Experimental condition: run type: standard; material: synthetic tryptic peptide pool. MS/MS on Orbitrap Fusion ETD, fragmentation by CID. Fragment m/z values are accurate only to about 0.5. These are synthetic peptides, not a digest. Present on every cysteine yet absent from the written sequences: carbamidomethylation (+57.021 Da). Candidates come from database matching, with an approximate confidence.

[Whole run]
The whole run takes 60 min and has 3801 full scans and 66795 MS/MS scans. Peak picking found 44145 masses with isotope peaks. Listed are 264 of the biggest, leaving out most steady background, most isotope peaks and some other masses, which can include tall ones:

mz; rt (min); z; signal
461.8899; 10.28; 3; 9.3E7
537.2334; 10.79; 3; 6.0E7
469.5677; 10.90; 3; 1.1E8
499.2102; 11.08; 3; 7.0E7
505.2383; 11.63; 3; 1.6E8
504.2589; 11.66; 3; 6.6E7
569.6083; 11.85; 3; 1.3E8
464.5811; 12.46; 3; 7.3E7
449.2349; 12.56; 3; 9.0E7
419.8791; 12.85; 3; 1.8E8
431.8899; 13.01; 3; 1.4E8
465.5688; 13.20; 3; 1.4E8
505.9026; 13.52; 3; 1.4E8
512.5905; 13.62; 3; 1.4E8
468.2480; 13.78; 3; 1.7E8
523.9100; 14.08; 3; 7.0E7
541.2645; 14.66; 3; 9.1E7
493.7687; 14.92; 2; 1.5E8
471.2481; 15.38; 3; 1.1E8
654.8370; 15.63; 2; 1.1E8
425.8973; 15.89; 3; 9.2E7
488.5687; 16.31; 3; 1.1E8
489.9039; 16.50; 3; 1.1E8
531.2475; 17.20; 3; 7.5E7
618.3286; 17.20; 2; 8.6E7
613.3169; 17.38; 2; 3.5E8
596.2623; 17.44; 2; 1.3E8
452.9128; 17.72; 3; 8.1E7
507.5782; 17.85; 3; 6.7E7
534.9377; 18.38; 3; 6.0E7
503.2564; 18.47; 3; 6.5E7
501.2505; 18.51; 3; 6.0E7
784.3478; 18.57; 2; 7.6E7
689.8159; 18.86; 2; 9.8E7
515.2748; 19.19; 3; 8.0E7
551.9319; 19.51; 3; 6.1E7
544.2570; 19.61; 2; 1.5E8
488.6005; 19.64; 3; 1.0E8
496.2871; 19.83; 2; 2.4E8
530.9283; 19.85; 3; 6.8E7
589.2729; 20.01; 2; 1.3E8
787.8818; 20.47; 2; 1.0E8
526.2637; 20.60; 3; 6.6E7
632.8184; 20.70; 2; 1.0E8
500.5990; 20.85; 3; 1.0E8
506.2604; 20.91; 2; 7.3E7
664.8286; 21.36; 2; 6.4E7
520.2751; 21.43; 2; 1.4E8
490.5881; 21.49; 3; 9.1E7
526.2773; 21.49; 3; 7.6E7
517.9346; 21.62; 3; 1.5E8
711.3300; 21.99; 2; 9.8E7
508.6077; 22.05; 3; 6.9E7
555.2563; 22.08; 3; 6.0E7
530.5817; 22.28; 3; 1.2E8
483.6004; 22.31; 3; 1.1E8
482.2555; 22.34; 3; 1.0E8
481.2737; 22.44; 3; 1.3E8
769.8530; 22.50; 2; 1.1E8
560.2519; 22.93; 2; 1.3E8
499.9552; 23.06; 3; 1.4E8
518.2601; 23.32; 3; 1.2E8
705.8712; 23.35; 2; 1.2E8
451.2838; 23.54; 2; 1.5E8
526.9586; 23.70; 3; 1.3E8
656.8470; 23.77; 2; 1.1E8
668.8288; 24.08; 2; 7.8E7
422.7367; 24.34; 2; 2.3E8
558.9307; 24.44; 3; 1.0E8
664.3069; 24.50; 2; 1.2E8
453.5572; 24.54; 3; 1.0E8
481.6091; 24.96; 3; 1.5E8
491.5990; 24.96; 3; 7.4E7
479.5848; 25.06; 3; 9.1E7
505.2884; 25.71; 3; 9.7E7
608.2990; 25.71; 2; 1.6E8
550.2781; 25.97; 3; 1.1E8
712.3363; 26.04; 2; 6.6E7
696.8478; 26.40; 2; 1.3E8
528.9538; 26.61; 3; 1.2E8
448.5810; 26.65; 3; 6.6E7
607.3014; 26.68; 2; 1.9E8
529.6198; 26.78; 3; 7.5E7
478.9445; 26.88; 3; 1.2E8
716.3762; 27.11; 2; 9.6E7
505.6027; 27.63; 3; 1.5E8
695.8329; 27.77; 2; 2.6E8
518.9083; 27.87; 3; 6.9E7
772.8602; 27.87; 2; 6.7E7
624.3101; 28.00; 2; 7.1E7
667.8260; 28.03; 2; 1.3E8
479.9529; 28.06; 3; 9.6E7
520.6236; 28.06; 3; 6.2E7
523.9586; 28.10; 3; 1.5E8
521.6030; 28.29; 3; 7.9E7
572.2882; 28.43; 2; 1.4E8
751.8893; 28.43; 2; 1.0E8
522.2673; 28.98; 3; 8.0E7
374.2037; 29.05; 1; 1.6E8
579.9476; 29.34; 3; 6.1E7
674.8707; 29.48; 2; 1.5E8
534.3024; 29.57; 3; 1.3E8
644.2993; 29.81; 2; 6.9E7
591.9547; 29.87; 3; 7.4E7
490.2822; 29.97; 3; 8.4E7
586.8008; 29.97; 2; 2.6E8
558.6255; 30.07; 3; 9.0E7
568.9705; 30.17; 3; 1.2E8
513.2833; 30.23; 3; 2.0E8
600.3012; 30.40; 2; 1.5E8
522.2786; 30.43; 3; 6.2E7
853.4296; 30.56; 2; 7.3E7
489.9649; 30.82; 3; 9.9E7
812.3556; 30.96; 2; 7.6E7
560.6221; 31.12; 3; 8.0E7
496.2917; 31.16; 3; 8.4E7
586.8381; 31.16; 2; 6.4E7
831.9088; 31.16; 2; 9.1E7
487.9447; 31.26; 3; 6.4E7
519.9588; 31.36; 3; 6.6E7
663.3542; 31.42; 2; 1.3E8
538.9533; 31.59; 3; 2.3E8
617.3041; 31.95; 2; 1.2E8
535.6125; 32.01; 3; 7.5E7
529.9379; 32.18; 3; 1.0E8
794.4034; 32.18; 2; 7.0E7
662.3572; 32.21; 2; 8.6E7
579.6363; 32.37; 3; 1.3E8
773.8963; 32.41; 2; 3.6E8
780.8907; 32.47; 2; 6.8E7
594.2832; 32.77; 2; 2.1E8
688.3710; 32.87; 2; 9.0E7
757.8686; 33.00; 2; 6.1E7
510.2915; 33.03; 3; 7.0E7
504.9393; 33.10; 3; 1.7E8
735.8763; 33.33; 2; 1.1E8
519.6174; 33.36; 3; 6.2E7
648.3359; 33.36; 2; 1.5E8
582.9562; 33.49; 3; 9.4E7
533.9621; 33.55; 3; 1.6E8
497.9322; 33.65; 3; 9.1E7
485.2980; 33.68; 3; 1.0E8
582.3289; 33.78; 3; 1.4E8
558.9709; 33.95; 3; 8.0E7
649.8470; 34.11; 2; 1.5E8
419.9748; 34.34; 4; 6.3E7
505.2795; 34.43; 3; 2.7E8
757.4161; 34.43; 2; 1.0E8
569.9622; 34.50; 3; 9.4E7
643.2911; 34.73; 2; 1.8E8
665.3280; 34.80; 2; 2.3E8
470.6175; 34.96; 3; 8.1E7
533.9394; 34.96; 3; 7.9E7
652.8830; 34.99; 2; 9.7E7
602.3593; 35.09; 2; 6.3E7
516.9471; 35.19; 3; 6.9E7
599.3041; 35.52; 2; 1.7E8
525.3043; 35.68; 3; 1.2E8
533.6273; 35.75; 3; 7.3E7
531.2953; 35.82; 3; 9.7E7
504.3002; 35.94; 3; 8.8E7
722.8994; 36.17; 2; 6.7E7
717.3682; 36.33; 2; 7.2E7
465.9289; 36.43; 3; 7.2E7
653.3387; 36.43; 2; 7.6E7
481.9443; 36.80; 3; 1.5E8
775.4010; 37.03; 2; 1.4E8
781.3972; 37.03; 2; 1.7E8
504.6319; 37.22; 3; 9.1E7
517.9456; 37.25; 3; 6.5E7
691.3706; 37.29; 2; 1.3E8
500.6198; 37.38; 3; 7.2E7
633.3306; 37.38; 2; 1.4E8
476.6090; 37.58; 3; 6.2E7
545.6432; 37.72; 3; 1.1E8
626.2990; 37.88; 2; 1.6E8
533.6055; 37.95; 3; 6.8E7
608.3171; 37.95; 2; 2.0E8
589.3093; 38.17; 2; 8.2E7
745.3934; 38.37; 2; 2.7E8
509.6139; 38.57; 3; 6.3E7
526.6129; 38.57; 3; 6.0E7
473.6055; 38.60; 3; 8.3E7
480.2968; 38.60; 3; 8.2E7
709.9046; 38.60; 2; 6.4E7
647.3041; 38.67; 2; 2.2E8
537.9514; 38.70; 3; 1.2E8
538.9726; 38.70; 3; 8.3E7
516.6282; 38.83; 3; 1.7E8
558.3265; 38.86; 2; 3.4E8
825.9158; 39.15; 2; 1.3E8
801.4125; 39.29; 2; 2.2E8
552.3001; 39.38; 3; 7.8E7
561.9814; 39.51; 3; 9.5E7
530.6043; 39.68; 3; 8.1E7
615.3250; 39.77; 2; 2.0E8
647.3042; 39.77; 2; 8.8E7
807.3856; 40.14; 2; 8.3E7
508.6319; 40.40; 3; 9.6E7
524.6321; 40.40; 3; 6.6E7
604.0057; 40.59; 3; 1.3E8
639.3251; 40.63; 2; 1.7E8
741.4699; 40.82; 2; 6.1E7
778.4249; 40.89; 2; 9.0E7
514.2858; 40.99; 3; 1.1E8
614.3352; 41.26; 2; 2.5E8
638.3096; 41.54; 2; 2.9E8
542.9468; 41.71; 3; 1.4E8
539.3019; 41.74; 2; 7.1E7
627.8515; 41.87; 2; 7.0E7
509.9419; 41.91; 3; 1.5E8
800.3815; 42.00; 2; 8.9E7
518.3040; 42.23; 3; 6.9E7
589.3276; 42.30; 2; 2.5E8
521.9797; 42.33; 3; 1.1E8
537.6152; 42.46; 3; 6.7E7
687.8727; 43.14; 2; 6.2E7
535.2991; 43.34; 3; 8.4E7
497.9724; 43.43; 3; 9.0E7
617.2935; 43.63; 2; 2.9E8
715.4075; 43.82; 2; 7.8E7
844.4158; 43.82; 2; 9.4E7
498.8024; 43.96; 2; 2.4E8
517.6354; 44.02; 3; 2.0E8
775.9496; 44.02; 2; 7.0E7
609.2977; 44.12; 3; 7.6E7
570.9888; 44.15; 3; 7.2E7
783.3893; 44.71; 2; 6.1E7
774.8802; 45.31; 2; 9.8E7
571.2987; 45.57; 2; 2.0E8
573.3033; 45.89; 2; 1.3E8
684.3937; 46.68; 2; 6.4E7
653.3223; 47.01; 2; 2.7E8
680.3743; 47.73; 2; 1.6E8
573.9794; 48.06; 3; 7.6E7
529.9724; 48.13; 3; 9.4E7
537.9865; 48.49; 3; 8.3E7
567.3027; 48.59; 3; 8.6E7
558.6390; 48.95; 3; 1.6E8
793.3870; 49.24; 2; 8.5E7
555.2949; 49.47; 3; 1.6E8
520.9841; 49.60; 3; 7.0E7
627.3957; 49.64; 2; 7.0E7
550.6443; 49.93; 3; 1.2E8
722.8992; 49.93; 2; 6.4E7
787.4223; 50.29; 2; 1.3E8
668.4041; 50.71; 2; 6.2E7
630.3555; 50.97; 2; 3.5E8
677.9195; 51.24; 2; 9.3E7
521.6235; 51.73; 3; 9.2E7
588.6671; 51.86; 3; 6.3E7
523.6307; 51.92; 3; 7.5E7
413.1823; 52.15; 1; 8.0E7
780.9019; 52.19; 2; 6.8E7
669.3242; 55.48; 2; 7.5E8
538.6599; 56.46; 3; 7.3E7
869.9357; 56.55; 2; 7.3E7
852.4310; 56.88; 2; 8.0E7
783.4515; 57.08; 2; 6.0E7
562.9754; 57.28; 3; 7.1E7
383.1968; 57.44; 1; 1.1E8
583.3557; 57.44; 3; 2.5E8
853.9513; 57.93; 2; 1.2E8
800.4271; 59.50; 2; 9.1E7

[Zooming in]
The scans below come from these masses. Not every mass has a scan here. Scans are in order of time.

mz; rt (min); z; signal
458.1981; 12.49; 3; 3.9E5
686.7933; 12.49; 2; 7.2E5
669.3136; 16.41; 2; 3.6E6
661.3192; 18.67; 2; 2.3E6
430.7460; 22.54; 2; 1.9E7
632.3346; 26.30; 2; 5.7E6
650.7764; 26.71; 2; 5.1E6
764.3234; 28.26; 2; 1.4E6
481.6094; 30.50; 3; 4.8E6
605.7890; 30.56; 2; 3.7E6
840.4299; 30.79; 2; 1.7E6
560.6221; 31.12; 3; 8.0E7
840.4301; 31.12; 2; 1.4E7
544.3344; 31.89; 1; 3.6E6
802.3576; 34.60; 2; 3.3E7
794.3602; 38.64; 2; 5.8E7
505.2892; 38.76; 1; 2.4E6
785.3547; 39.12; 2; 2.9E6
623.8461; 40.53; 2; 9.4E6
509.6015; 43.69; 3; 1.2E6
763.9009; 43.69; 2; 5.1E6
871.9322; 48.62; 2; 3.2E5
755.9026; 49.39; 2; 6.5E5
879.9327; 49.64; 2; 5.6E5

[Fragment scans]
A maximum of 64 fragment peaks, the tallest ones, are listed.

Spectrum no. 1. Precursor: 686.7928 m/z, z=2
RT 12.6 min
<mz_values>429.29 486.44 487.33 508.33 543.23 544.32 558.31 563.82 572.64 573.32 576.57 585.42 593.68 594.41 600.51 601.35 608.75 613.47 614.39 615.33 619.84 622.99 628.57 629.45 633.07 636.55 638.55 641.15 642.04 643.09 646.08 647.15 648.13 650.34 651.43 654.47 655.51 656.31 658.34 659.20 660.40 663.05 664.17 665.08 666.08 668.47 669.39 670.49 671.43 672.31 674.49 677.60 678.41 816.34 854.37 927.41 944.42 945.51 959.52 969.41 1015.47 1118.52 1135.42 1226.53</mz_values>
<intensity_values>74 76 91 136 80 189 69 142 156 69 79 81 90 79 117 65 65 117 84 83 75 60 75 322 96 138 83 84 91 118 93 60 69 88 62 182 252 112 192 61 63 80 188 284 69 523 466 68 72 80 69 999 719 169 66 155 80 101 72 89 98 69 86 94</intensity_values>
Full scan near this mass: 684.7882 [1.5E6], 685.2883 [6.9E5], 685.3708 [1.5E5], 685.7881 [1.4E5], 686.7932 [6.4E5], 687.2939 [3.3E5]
Best candidate: DLEAQCHDQEK
ID confidence: confident, 99%
Annotated peaks:
677.60  precursor-H2O^2
629.45  y10^2
816.34  y6
927.41  y7-NH3
508.33  y8^2
1015.47  y8
1226.53  b10
969.41  b8
944.42  y7
429.29  b4
854.37  b7

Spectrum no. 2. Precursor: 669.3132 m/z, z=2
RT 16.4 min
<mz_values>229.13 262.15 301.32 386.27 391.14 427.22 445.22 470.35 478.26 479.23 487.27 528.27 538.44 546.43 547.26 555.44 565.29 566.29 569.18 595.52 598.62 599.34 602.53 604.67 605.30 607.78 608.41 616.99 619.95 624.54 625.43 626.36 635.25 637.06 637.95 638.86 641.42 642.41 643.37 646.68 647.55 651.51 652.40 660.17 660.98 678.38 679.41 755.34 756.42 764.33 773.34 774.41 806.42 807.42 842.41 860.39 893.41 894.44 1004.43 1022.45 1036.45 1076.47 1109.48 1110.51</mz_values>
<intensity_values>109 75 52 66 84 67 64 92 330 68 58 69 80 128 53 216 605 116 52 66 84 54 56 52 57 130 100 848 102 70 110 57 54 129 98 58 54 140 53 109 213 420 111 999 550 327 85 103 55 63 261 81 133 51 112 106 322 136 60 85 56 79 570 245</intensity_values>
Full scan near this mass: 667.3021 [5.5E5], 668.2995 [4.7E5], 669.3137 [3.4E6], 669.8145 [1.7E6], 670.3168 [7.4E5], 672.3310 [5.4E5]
Best candidate: VESESQLSSERS
ID confidence: confident, 99%
Annotated peaks:
660.17  precursor-H2O^2
616.99  b11^2
565.29  y5
1109.48  y10
478.26  y4
678.38  y6
893.41  y8
773.34  b7
1110.51  y10 isotope
555.44  y10^2
894.44  y8 isotope
806.42  y7
546.43  y10-H2O^2
566.29  y5 isotope
842.41  b8-H2O
229.13  b2
860.39  b8
755.34  b7-H2O
619.95  y11^2
679.41  y6 isotope
1022.45  y9
391.14  y3
774.41  b7 isotope
1076.47  b10
262.15  y2
479.23  y4 isotope
427.22  b4-H2O
445.22  b4
1004.43  y9-H2O
807.42  y7 isotope

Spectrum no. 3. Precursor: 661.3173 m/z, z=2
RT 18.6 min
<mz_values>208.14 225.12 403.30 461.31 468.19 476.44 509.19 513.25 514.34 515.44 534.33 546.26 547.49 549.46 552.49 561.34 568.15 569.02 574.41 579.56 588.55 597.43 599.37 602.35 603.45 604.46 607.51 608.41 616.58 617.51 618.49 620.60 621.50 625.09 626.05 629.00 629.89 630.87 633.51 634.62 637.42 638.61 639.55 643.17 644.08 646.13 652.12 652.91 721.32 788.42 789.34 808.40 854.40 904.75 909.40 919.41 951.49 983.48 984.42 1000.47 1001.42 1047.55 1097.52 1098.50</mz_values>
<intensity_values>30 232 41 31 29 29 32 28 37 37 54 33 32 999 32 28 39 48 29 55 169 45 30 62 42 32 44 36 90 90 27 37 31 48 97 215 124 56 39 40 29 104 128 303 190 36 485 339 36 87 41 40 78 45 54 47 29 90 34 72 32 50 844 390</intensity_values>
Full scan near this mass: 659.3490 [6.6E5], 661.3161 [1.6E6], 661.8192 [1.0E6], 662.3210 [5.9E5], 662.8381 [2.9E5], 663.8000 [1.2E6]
Best candidate: SHPPDKWAQGAGA
ID confidence: confident, 99%
Annotated peaks:
549.46  y11^2
1097.52  y11
652.12  precursor-H2O^2
1098.50  y11 isotope
225.12  b2
588.55  b11^2
983.48  y10-NH3
788.42  y8
1000.47  y10
534.33  b5
1047.55  b9
919.41  b8
403.30  y5
789.34  y8 isotope
984.42  y10-NH3 isotope
1001.42  y10 isotope

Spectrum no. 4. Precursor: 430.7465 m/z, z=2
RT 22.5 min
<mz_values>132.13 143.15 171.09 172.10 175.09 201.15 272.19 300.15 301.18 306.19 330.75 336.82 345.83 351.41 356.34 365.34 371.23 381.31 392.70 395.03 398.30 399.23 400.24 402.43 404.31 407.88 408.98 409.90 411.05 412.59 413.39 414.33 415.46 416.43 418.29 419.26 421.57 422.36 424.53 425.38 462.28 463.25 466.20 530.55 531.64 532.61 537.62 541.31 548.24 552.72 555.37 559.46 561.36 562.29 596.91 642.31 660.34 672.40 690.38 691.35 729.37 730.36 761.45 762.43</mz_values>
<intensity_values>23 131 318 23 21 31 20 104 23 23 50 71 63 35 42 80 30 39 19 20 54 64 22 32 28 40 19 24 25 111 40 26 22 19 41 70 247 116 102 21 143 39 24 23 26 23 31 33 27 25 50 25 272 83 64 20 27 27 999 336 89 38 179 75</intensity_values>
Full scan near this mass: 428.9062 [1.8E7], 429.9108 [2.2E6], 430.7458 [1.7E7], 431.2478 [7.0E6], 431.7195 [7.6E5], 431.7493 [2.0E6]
Best candidate: VAEVRSSL
ID confidence: confident, 99%
Annotated peaks:
690.38  y6
691.35  y6 isotope
171.09  b2
561.36  y5
421.57  precursor-H2O^2
761.45  y7
462.28  y4
143.15  a2
300.15  b3
729.37  b7
562.29  y5 isotope
365.34  b7^2
762.43  y7 isotope
399.23  b4
555.37  b5
463.25  y4 isotope
730.36  b7 isotope
201.15  y2-H2O
371.23  a4
672.40  y6-H2O
306.19  y3
132.13  y1
400.24  b4 isotope
272.19  a3
642.31  b6

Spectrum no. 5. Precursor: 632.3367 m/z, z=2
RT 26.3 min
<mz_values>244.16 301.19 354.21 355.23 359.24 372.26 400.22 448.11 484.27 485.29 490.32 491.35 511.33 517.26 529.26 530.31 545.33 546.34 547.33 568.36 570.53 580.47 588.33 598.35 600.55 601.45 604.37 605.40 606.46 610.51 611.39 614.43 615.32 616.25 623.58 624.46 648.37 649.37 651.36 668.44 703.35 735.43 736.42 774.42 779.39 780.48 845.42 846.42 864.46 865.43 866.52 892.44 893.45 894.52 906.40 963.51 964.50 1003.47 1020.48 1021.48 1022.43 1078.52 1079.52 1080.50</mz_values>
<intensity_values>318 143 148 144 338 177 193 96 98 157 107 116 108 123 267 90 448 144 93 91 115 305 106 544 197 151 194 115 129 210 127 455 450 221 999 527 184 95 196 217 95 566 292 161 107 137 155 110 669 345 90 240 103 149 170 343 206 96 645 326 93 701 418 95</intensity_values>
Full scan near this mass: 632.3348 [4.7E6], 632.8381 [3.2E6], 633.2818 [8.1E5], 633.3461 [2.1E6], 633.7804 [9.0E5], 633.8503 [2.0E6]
Best candidate: GKDVESYLQPK
ID confidence: fairly confident, 90%
Annotated peaks:
623.58  precursor-H2O^2
1078.52  y9
864.46  y7
1020.48  b9
735.43  y6
1079.52  y9 isotope
865.43  y7 isotope
963.51  y8
1021.48  b9 isotope
244.16  y2
736.42  y6 isotope
529.26  b5
892.44  b8
964.50  y8 isotope
400.22  b4
648.37  y5
372.26  y3
485.29  y4
354.21  y3-H2O
301.19  b3
779.39  b7
588.33  a6
893.45  b8 isotope
1003.47  b9-NH3
649.37  y5 isotope
530.31  b5 isotope

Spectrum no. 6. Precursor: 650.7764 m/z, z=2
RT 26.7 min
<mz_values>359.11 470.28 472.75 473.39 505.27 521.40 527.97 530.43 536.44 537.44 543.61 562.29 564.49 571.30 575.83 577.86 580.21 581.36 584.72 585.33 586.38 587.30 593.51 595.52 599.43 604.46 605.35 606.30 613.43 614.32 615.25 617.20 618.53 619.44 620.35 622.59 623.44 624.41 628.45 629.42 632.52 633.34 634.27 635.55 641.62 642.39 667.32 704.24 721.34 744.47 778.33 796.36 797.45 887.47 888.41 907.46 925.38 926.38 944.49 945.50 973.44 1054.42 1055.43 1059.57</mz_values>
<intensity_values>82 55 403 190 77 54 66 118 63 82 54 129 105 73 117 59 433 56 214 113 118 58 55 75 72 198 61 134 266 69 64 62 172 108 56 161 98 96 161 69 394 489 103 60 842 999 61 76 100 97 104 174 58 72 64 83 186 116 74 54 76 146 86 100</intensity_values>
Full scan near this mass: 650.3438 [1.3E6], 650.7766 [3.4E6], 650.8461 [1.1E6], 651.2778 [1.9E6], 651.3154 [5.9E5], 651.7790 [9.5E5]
Best candidate: ERFFSEEENGG
ID confidence: confident, 99%
Annotated peaks:
641.62  precursor-H2O^2
580.21  b4
613.43  b10^2
925.38  b7
796.36  b6
1054.42  b8
562.29  b4-H2O
586.38  y10^2
926.38  b7 isotope
778.33  b6-H2O
721.34  y7
1055.43  b8 isotope
907.46  b7-H2O
359.11  y4-NH3
505.27  y5
704.24  y7-NH3
617.20  y6-NH3
667.32  b5
797.45  b6 isotope
581.36  b4 isotope

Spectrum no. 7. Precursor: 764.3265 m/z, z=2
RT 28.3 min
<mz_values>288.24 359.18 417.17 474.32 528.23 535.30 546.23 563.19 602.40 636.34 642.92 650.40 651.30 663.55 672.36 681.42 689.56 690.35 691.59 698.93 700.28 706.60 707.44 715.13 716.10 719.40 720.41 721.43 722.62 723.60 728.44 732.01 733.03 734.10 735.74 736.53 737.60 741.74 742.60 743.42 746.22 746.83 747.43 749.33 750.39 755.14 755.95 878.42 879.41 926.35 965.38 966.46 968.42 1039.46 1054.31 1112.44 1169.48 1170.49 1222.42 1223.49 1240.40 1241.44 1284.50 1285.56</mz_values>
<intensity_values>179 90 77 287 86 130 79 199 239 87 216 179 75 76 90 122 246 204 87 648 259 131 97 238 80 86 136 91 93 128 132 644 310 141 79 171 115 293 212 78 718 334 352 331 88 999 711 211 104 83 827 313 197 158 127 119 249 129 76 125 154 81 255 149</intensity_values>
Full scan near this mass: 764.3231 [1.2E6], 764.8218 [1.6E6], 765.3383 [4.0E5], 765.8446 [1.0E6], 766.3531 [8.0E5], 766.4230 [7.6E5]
Best candidate: DQDGFSEM[Oxidation]QGERL
ID confidence: confident, 99%
Annotated peaks:
755.14  precursor-H2O^2
965.38  y8
698.93  b12^2
749.33  y6
966.46  y8 isotope
474.32  y4
1284.50  y11
1169.48  y10
602.40  y5
642.92  y11^2
878.42  y7
563.19  b5
288.24  y2
1240.40  b11
1285.56  y11 isotope
1170.49  y10 isotope
1054.31  b9
1223.49  b11-NH3
1112.44  y9
879.41  y7 isotope
359.18  b3
750.39  y6 isotope
926.35  b8
1241.44  b11 isotope
546.23  b5-NH3
417.17  y3
1222.42  b11-H2O

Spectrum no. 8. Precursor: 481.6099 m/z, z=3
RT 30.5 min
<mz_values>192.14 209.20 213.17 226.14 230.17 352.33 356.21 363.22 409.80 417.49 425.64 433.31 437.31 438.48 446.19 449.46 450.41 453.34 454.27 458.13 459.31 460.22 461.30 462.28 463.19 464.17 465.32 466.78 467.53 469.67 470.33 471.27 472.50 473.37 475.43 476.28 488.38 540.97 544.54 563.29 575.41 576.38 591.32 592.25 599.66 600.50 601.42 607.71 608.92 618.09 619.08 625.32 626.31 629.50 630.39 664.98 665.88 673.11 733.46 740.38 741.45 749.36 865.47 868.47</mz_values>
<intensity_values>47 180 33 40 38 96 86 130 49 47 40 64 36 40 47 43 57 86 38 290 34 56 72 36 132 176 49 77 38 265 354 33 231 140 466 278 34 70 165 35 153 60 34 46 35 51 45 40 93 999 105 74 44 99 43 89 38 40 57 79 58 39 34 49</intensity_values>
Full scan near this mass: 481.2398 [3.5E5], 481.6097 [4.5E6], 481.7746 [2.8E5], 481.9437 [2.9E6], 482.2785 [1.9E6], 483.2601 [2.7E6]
Best candidate: AHFLGVDKVITSR
ID confidence: confident, 99%
Annotated peaks:
618.09  y11^2
475.43  b9-H2O^2
458.13  y12^3
476.28  y4
209.20  b2
544.54  y10^2
575.41  y5
363.22  y3
352.33  y6^2
608.92  y11-H2O^2
356.21  b3
740.38  b7
625.32  b6
540.97  b10^2
576.38  y5 isotope
409.80  y7^2
868.47  b8
591.32  b11^2

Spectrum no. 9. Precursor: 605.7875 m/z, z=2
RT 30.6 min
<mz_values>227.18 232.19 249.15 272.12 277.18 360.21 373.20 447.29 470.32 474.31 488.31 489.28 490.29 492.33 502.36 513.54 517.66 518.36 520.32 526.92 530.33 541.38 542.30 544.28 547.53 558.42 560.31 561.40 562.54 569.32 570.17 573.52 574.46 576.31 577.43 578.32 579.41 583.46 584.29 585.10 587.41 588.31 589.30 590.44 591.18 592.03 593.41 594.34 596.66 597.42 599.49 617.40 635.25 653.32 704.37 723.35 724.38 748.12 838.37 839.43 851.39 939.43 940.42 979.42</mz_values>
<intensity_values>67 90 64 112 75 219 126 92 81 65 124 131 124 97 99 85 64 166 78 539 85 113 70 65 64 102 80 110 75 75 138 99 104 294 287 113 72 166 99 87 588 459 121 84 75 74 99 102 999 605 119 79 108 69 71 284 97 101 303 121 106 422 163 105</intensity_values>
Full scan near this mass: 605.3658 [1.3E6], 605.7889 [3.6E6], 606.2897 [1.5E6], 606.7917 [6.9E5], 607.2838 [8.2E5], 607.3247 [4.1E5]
Best candidate: SALTDFSEGAGR
ID confidence: confident, 99%
Annotated peaks:
596.66  precursor-H2O^2
526.92  y10^2
939.43  y9
838.37  y8
576.31  y6
723.35  y7
360.21  y4
940.42  y9 isotope
489.28  y5
373.20  b4
488.31  b5
839.43  y8 isotope
272.12  b3
635.25  b6
851.39  b8
979.42  b10
724.38  y7 isotope
232.19  y2
470.32  b5-H2O or y9^2
617.40  b6-H2O
704.37  b7-H2O

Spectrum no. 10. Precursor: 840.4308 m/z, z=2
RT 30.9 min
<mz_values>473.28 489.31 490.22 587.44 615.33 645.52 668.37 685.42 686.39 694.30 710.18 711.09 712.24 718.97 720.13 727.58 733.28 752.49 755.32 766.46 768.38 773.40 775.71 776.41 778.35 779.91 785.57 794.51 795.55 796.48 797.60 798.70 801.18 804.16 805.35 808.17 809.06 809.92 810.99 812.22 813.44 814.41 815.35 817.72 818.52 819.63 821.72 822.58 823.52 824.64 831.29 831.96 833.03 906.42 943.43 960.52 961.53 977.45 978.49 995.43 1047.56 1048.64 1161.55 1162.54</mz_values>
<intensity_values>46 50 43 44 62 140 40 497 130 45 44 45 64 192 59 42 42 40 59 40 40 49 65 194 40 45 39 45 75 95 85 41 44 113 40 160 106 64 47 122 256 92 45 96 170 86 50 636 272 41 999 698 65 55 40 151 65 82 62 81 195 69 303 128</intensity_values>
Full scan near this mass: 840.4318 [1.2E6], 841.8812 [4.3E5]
Best candidate: ENFKNSFQPVNSLR
ID confidence: confident, 99%
Annotated peaks:
831.29  precursor-H2O^2
685.42  y6
1161.55  y10
813.44  y7
1047.56  y9
718.97  y12^2
960.52  y8
645.52  y11^2
686.39  y6 isotope
1162.54  y10 isotope
796.48  y7-NH3
814.41  y7 isotope
977.45  b8-H2O
995.43  b8
1048.64  y9 isotope
961.53  y8 isotope
615.33  b5-H2O
489.31  y4
668.37  y6-NH3

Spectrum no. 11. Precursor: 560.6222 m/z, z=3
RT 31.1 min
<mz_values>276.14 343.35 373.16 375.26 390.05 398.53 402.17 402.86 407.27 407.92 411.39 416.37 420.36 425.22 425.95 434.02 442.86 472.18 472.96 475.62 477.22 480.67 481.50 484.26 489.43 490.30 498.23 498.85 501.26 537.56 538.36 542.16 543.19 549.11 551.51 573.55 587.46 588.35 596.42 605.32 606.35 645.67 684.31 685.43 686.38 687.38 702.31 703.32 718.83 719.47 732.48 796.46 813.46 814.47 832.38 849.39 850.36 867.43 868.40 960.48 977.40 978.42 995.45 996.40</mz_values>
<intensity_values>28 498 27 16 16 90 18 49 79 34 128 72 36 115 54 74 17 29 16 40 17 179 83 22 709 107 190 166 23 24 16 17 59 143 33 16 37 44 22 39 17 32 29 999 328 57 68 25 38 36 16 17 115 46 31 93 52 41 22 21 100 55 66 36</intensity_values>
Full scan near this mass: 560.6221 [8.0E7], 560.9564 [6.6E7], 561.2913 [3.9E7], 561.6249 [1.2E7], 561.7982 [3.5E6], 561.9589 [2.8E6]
Same neutral mass as scan 10, at another charge and at about the same time. The peaks in common include scan 10's b8, y4, y6, y7 and y8.
Best candidate: ENFKNSFQPVNSLR
ID confidence: confident, 99%
Annotated peaks:
685.43  y6
489.43  y4
343.35  y6^2
686.38  y6 isotope
498.23  b8^2
480.67  y8^2
813.46  y7
490.30  y4 isotope
977.40  b8-H2O
849.39  b7-H2O
398.53  y7-H2O^2
407.27  y7^2
702.31  b6-H2O
995.45  b8
978.42  b8-H2O isotope
850.36  b7-H2O isotope
814.47  y7 isotope
588.35  y5
867.43  b7
996.40  b8 isotope
373.16  b3-H2O
501.26  b4-H2O
596.42  b10^2
868.40  b7 isotope
960.48  y8

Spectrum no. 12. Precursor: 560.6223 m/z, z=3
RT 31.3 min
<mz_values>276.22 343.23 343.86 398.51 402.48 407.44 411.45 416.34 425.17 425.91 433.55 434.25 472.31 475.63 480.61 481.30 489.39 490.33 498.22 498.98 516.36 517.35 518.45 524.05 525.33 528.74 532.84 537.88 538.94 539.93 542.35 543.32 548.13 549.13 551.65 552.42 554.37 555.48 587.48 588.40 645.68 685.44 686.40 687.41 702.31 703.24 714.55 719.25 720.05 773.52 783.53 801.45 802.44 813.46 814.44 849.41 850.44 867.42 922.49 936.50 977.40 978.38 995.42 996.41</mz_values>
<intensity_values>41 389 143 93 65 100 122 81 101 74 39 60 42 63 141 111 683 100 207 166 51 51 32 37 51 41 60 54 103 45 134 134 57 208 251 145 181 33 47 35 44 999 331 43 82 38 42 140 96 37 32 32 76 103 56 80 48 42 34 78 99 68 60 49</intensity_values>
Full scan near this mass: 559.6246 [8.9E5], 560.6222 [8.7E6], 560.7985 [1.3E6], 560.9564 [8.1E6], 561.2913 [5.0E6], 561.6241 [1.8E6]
The same precursor as scan 11 and at about the same time. Shared peaks include scan 11's b8, b8^2, y4, y6, y6^2, y7, y7^2 and y8^2.
Best candidate: ENFKNSFQPVNSLR
ID confidence: confident, 99%
Annotated peaks:
685.44  y6
489.39  y4
343.23  y6^2
686.40  y6 isotope
498.22  b8^2
480.61  y8^2
719.25  y12^2
813.46  y7
490.33  y4 isotope
407.44  y7^2
977.40  b8-H2O
702.31  b6-H2O
849.41  b7-H2O
978.38  b8-H2O isotope
995.42  b8
434.25  b7^2
814.44  y7 isotope
867.42  b7

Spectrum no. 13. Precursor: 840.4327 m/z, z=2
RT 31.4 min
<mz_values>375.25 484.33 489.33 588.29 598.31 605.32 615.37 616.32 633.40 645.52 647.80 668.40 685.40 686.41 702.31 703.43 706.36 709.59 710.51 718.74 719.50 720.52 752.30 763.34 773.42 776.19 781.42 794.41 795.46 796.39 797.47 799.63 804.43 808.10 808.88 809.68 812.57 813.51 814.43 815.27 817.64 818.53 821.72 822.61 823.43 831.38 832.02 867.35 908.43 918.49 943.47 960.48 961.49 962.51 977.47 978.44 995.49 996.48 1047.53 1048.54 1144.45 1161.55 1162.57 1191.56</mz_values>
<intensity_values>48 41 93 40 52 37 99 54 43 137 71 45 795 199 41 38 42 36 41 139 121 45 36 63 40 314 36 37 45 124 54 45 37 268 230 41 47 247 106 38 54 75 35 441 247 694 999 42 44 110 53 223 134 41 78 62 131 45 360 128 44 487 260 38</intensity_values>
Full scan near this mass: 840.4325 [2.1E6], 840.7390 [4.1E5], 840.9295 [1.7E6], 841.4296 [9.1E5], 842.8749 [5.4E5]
The same precursor as scan 10. Shared peaks include that scan's y4, y6, y7, y8, y9, y10, y11^2 and y12^2.
Best candidate: ENFKNSFQPVNSLR
ID confidence: confident, 99%
Annotated peaks:
685.40  y6
831.38  precursor-H2O^2
1161.55  y10
1047.53  y9
776.19  y13^2
1162.57  y10 isotope
813.51  y7
960.48  y8
686.41  y6 isotope
718.74  y12^2
645.52  y11^2
961.49  y8 isotope
995.49  b8
1048.54  y9 isotope
796.39  y7-NH3
814.43  y7 isotope
615.37  b5-H2O
489.33  y4
977.47  b8-H2O
797.47  y7-NH3 isotope
943.47  y8-NH3
375.25  y3
795.46  y7-H2O
668.40  y6-NH3
996.48  b8 isotope
633.40  b5
867.35  b7
702.31  b6-H2O
588.29  y5
1191.56  b10
605.32  a5

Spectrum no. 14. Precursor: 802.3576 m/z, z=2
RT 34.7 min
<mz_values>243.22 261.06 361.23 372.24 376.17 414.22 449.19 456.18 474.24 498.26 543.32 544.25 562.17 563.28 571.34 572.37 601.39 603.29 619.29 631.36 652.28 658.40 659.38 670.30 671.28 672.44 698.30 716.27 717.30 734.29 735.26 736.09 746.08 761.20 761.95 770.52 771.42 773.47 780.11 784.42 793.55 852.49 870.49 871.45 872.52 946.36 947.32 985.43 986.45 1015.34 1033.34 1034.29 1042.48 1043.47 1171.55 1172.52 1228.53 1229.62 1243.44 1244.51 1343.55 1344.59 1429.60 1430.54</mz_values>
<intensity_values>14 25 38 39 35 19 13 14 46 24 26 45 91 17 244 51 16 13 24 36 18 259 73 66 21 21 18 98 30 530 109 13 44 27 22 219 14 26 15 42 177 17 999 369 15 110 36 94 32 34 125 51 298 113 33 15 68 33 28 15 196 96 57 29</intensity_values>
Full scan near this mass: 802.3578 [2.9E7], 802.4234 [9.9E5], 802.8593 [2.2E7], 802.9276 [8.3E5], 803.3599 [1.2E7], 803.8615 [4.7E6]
Best candidate: LM[Oxidation]DGEGDPDSPLWR
ID confidence: confident, 99%
Annotated peaks:
870.49  y7
734.29  b7
871.45  y7 isotope
1042.48  y9
658.40  y5
571.34  y4
1343.55  y12
793.55  precursor-H2O^2
1033.34  b10
1043.47  y9 isotope
946.36  b9
735.26  b7 isotope
716.27  b7-H2O
1344.59  y12 isotope
985.43  y8
562.17  b5
659.38  y5 isotope
1228.53  y11
1429.60  b13
1034.29  b10 isotope
572.37  y4 isotope
474.24  y3
544.25  b5-H2O
361.23  y2
947.32  b9 isotope
376.17  b3
1015.34  b10-H2O
1171.55  y10
1229.62  y11 isotope
986.45  y8 isotope
717.30  b7-H2O isotope
1430.54  b13 isotope
1243.44  b12
773.47  y6
261.06  b2
619.29  b6
672.44  y12^2
563.28  b5 isotope
1172.52  y10 isotope
1244.51  b12 isotope

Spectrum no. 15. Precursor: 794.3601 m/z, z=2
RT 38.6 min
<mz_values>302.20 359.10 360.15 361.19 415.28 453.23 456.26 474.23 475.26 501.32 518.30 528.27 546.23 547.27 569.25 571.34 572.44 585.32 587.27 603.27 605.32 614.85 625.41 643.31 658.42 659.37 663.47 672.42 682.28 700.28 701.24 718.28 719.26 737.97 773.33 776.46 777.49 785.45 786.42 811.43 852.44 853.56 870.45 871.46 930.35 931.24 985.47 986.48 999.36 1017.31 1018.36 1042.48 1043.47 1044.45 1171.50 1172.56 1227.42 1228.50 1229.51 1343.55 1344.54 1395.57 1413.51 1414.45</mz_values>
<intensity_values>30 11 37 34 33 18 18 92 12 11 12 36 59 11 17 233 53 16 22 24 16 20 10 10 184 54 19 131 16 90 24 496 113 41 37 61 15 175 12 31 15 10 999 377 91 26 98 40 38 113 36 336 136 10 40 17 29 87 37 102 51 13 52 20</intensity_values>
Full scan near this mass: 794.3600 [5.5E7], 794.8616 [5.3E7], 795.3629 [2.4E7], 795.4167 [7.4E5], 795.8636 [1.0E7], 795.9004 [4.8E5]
Against scan 14, the neutral mass is about 16.00 Da lighter. The peaks in common include that scan's y6, y7, y8, y9, y10, y11, y12 and y12^2. Moved by the same mass: that scan's b3 to 360.15, b5 to 546.23, b6 to 603.27, b7 to 718.28, b9 to 930.35.
Best candidate: LMDGEGDPDSPLWR
ID confidence: confident, 99%
Annotated peaks:
870.45  y7
718.28  b7
871.46  y7 isotope
1042.48  y9
571.34  y4
658.42  y5
785.45  precursor-H2O^2
1043.47  y9 isotope
672.42  y12^2
719.26  b7 isotope
1017.31  b10
1343.55  y12
985.47  y8
474.23  y3
930.35  b9
700.28  b7-H2O
1228.50  y11
546.23  b5
659.37  y5 isotope
572.44  y4 isotope
1413.51  b13
1344.54  y12 isotope
737.97  y13^2
986.48  y8 isotope
1171.50  y10
999.36  b10-H2O
773.33  y6
1229.51  y11 isotope
360.15  b3
528.27  b5-H2O
1018.36  b10 isotope
361.19  y2
1227.42  b12
931.24  b9 isotope
701.24  b7-H2O isotope
603.27  b6
1414.45  b13 isotope
614.85  y11^2
1172.56  y10 isotope
852.44  y7-H2O
1395.57  b13-H2O
475.26  y3 isotope
547.27  b5 isotope
853.56  y7-H2O isotope

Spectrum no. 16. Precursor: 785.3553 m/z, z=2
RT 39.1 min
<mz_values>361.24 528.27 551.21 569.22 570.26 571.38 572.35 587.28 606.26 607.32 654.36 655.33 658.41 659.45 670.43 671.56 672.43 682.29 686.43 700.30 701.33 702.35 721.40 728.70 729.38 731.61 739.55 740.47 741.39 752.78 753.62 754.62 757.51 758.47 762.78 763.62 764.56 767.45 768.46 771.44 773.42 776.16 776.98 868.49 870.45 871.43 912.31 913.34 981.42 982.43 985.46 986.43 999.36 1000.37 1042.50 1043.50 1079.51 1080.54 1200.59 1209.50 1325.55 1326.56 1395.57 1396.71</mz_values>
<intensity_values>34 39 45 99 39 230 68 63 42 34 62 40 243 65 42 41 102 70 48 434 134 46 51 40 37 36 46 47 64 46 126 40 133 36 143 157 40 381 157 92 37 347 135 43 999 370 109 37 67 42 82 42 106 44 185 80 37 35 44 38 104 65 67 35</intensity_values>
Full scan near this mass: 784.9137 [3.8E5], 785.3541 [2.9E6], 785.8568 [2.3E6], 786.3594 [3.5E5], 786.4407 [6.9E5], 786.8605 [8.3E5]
Best candidate: LMDGE[Dehydrated]GDPDSPLWR
ID confidence: tentative, 40%
Could also be: LMD[Dehydrated]GEGDPDSPLWR (tentative, 40%)
The fragments leave the site open.
Annotated peaks, taking the likeliest candidate:
870.45  y7
700.30  b7
871.43  y7 isotope
776.16  precursor-H2O^2
658.41  y5
571.38  y4
1042.50  y9
701.33  b7 isotope
912.31  b9
999.36  b10
1325.55  y12
985.46  y8
1043.50  y9 isotope
682.29  b7-H2O
572.35  y4 isotope
1395.57  b13
981.42  b10-H2O
659.45  y5 isotope
1326.56  y12 isotope
1000.37  b10 isotope
986.43  y8 isotope
982.43  b10-H2O isotope
528.27  b5
1209.50  b12
773.42  y6
913.34  b9 isotope
1396.71  b13 isotope
361.24  y2

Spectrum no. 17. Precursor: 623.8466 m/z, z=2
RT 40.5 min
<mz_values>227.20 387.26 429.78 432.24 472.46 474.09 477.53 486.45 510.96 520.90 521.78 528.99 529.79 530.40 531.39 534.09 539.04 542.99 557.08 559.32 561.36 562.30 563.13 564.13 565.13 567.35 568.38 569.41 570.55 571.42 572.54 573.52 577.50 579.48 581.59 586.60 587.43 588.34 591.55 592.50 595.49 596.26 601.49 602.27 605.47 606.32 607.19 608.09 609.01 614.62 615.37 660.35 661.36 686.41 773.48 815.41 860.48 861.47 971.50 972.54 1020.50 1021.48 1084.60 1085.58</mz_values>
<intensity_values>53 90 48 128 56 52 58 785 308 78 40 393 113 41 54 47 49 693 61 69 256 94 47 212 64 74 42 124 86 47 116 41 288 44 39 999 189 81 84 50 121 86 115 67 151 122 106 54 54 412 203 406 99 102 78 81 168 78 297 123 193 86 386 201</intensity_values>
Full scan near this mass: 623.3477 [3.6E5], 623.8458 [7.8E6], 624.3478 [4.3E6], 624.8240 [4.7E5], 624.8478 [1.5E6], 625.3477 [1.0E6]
Best candidate: ILCSLVERISG
ID confidence: confident, 99%
Annotated peaks:
586.60  b10^2
486.45  b8^2
542.99  b9^2
614.62  precursor-H2O^2
660.35  y6
1084.60  b9
510.96  y9^2
971.50  b8
561.36  y5
1085.58  b9 isotope
1020.50  y9
860.48  y8
432.24  y4
972.54  b8 isotope
686.41  b6
661.36  y6 isotope
562.30  y5 isotope
387.26  b3 or y7^2
1021.48  y9 isotope
815.41  b7
861.47  y8 isotope
773.48  y7
567.35  y10^2
559.32  a5
227.20  b2
474.09  b4

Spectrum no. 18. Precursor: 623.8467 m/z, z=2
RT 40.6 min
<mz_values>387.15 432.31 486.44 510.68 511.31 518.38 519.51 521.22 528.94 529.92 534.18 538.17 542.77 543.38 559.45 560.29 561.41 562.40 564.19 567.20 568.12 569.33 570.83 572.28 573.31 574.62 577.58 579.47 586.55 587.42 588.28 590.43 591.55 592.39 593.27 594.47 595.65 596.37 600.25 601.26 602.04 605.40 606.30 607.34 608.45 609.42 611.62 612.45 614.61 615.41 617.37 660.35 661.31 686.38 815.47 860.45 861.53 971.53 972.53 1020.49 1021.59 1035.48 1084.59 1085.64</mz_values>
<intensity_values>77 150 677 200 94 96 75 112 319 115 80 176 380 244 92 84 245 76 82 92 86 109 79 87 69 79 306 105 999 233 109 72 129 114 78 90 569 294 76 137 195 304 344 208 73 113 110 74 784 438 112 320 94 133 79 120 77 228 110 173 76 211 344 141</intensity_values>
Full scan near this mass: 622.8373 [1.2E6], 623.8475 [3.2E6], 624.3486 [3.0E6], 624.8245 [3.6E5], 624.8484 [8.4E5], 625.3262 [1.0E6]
The same precursor as scan 17 and at about the same time. The peaks in common include that scan's b9, b9^2, b10^2, y4, y5, y6, y8 and y9.
Best candidate: ILCSLVERISG
ID confidence: confident, 99%
Annotated peaks:
586.55  b10^2
614.61  precursor-H2O^2
486.44  b8^2
542.77  b9^2
1084.59  b9
660.35  y6
561.41  y5
971.53  b8
1020.49  y9
432.31  y4
1085.64  b9 isotope
686.38  b6
860.45  y8
972.53  b8 isotope
569.33  b5-H2O
661.31  y6 isotope
815.47  b7
861.53  y8 isotope
562.40  y5 isotope
1021.59  y9 isotope

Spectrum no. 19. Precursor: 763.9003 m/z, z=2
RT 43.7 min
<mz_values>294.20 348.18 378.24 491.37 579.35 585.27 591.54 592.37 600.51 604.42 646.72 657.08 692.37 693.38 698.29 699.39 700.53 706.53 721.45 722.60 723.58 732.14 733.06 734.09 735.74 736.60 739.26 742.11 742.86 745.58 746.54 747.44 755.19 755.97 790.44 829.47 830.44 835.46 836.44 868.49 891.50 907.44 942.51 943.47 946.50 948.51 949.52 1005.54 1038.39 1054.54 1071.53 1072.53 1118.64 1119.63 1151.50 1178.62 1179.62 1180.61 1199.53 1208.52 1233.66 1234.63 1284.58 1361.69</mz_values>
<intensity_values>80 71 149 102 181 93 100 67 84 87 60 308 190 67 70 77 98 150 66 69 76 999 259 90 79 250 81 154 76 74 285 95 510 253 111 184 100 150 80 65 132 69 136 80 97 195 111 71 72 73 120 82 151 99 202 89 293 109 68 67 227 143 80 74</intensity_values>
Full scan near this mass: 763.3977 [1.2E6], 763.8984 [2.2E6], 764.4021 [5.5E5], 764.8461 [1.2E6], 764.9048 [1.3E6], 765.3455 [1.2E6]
Best candidate: DVIQELHLGLDKM[Oxidation]
ID confidence: confident, 99%
Annotated peaks:
755.19  precursor-H2O^2
657.08  y11^2
1233.66  b11
948.51  b8
692.37  y6
829.47  y7
579.35  y5
1118.64  b10
835.46  b7
706.53  y12^2
1234.63  b11 isotope
942.51  y8
1071.53  y9
949.52  b8 isotope
830.44  y7 isotope
1119.63  b10 isotope
585.27  b5
600.51  y10^2
1072.53  y9 isotope
294.20  y2
943.47  y8 isotope
836.44  b7 isotope
1361.69  b12
1054.54  y9-NH3
1005.54  b9
698.29  b6
1199.53  y10
693.38  y6 isotope

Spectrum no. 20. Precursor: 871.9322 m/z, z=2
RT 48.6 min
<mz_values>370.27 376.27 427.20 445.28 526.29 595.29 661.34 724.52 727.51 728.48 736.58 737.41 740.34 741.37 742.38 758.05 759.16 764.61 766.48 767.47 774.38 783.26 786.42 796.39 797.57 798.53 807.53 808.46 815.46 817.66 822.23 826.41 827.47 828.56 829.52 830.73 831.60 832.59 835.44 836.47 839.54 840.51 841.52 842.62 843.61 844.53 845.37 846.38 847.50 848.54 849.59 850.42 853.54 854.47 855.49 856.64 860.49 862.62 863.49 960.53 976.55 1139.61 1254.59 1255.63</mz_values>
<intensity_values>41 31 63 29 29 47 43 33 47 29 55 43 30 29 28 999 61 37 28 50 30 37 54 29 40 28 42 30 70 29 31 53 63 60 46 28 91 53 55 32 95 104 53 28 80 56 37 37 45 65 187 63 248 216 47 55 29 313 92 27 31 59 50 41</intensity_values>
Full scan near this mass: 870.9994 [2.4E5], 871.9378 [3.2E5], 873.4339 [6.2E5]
Best candidate: LDPYDYEM[Oxidation]IEVVLK
ID confidence: fairly confident, 90%
Annotated peaks:
758.05  y12^2
862.62  precursor-H2O^2
1139.61  y9
1254.59  y10
767.47  b6
847.50  y7
1255.63  y10 isotope
976.55  y8

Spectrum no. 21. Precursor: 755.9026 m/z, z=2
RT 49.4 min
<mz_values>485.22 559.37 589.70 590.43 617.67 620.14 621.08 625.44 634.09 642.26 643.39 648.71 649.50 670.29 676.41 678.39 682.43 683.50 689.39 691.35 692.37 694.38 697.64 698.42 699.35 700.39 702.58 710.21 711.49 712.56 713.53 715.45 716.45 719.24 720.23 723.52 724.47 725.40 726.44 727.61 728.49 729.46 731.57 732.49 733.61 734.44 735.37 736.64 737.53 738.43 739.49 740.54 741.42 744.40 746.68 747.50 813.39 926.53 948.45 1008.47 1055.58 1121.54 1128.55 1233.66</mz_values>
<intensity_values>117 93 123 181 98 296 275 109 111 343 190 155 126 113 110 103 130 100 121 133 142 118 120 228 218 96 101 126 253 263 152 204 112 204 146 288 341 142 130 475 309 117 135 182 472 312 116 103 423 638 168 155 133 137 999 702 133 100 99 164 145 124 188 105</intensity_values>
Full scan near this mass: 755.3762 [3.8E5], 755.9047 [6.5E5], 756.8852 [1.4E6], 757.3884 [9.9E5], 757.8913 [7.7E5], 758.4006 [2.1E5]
Compared with scan 19, this peptide measures about 16.00 Da lighter. Recurring here: scan 19's b6, b8 and b11. Shifted by that mass: that scan's y6 to 676.41, y7 to 813.39, y8 to 926.53, y9 to 1055.58.
Best candidate: DVIQELHLGLDKM
ID confidence: leaning, 75%
Annotated peaks:
746.68  precursor-H2O^2
698.42  b6
1055.58  y9
813.39  y7
676.41  y6
1233.66  b11
926.53  y8
948.45  b8

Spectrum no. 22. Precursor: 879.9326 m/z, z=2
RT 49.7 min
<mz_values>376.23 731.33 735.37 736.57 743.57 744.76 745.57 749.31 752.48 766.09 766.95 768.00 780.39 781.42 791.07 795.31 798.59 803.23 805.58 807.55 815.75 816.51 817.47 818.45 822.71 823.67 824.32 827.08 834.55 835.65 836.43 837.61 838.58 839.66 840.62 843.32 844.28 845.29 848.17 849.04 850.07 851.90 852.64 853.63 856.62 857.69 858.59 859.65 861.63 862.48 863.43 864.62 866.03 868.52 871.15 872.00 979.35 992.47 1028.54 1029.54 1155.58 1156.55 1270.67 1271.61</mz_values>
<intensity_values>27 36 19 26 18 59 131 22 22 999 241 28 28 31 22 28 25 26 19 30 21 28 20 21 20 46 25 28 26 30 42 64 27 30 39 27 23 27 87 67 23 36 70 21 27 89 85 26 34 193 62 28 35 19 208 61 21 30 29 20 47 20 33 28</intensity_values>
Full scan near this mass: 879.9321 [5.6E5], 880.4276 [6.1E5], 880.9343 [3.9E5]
Best candidate: LDPYDYEM[Dioxidation]IEVVLK
ID confidence: doubtful, 35%
Annotated peaks:
766.09  y12^2
871.15  precursor-H2O^2
1155.58  y9
1270.67  y10
992.47  y8
1271.61  y10 isotope
749.31  b6-H2O
1156.55  y9 isotope

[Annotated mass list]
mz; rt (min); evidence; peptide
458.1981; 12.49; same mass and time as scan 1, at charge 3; DLEAQCHDQEK
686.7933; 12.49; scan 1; DLEAQCHDQEK
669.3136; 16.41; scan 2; VESESQLSSERS
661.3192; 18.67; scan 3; SHPPDKWAQGAGA
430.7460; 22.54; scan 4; VAEVRSSL
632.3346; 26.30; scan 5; GKDVESYLQPK
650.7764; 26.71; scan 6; ERFFSEEENGG
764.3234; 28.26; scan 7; DQDGFSEM[Oxidation]QGERL
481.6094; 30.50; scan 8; AHFLGVDKVITSR
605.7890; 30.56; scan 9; SALTDFSEGAGR
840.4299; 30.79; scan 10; ENFKNSFQPVNSLR
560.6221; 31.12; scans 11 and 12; ENFKNSFQPVNSLR
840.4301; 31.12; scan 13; ENFKNSFQPVNSLR
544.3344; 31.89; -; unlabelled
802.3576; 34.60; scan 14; LM[Oxidation]DGEGDPDSPLWR
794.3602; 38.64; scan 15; LMDGEGDPDSPLWR
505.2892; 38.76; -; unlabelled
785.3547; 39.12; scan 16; LMDGE[Dehydrated]GDPDSPLWR (site uncertain)
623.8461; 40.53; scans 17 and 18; ILCSLVERISG
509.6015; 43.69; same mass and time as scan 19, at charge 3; DVIQELHLGLDKM[Oxidation]
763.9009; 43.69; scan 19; DVIQELHLGLDKM[Oxidation]
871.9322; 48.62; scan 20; LDPYDYEM[Oxidation]IEVVLK
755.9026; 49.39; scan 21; DVIQELHLGLDKM (uncertain)
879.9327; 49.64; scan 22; LDPYDYEM[Dioxidation]IEVVLK (only a guess)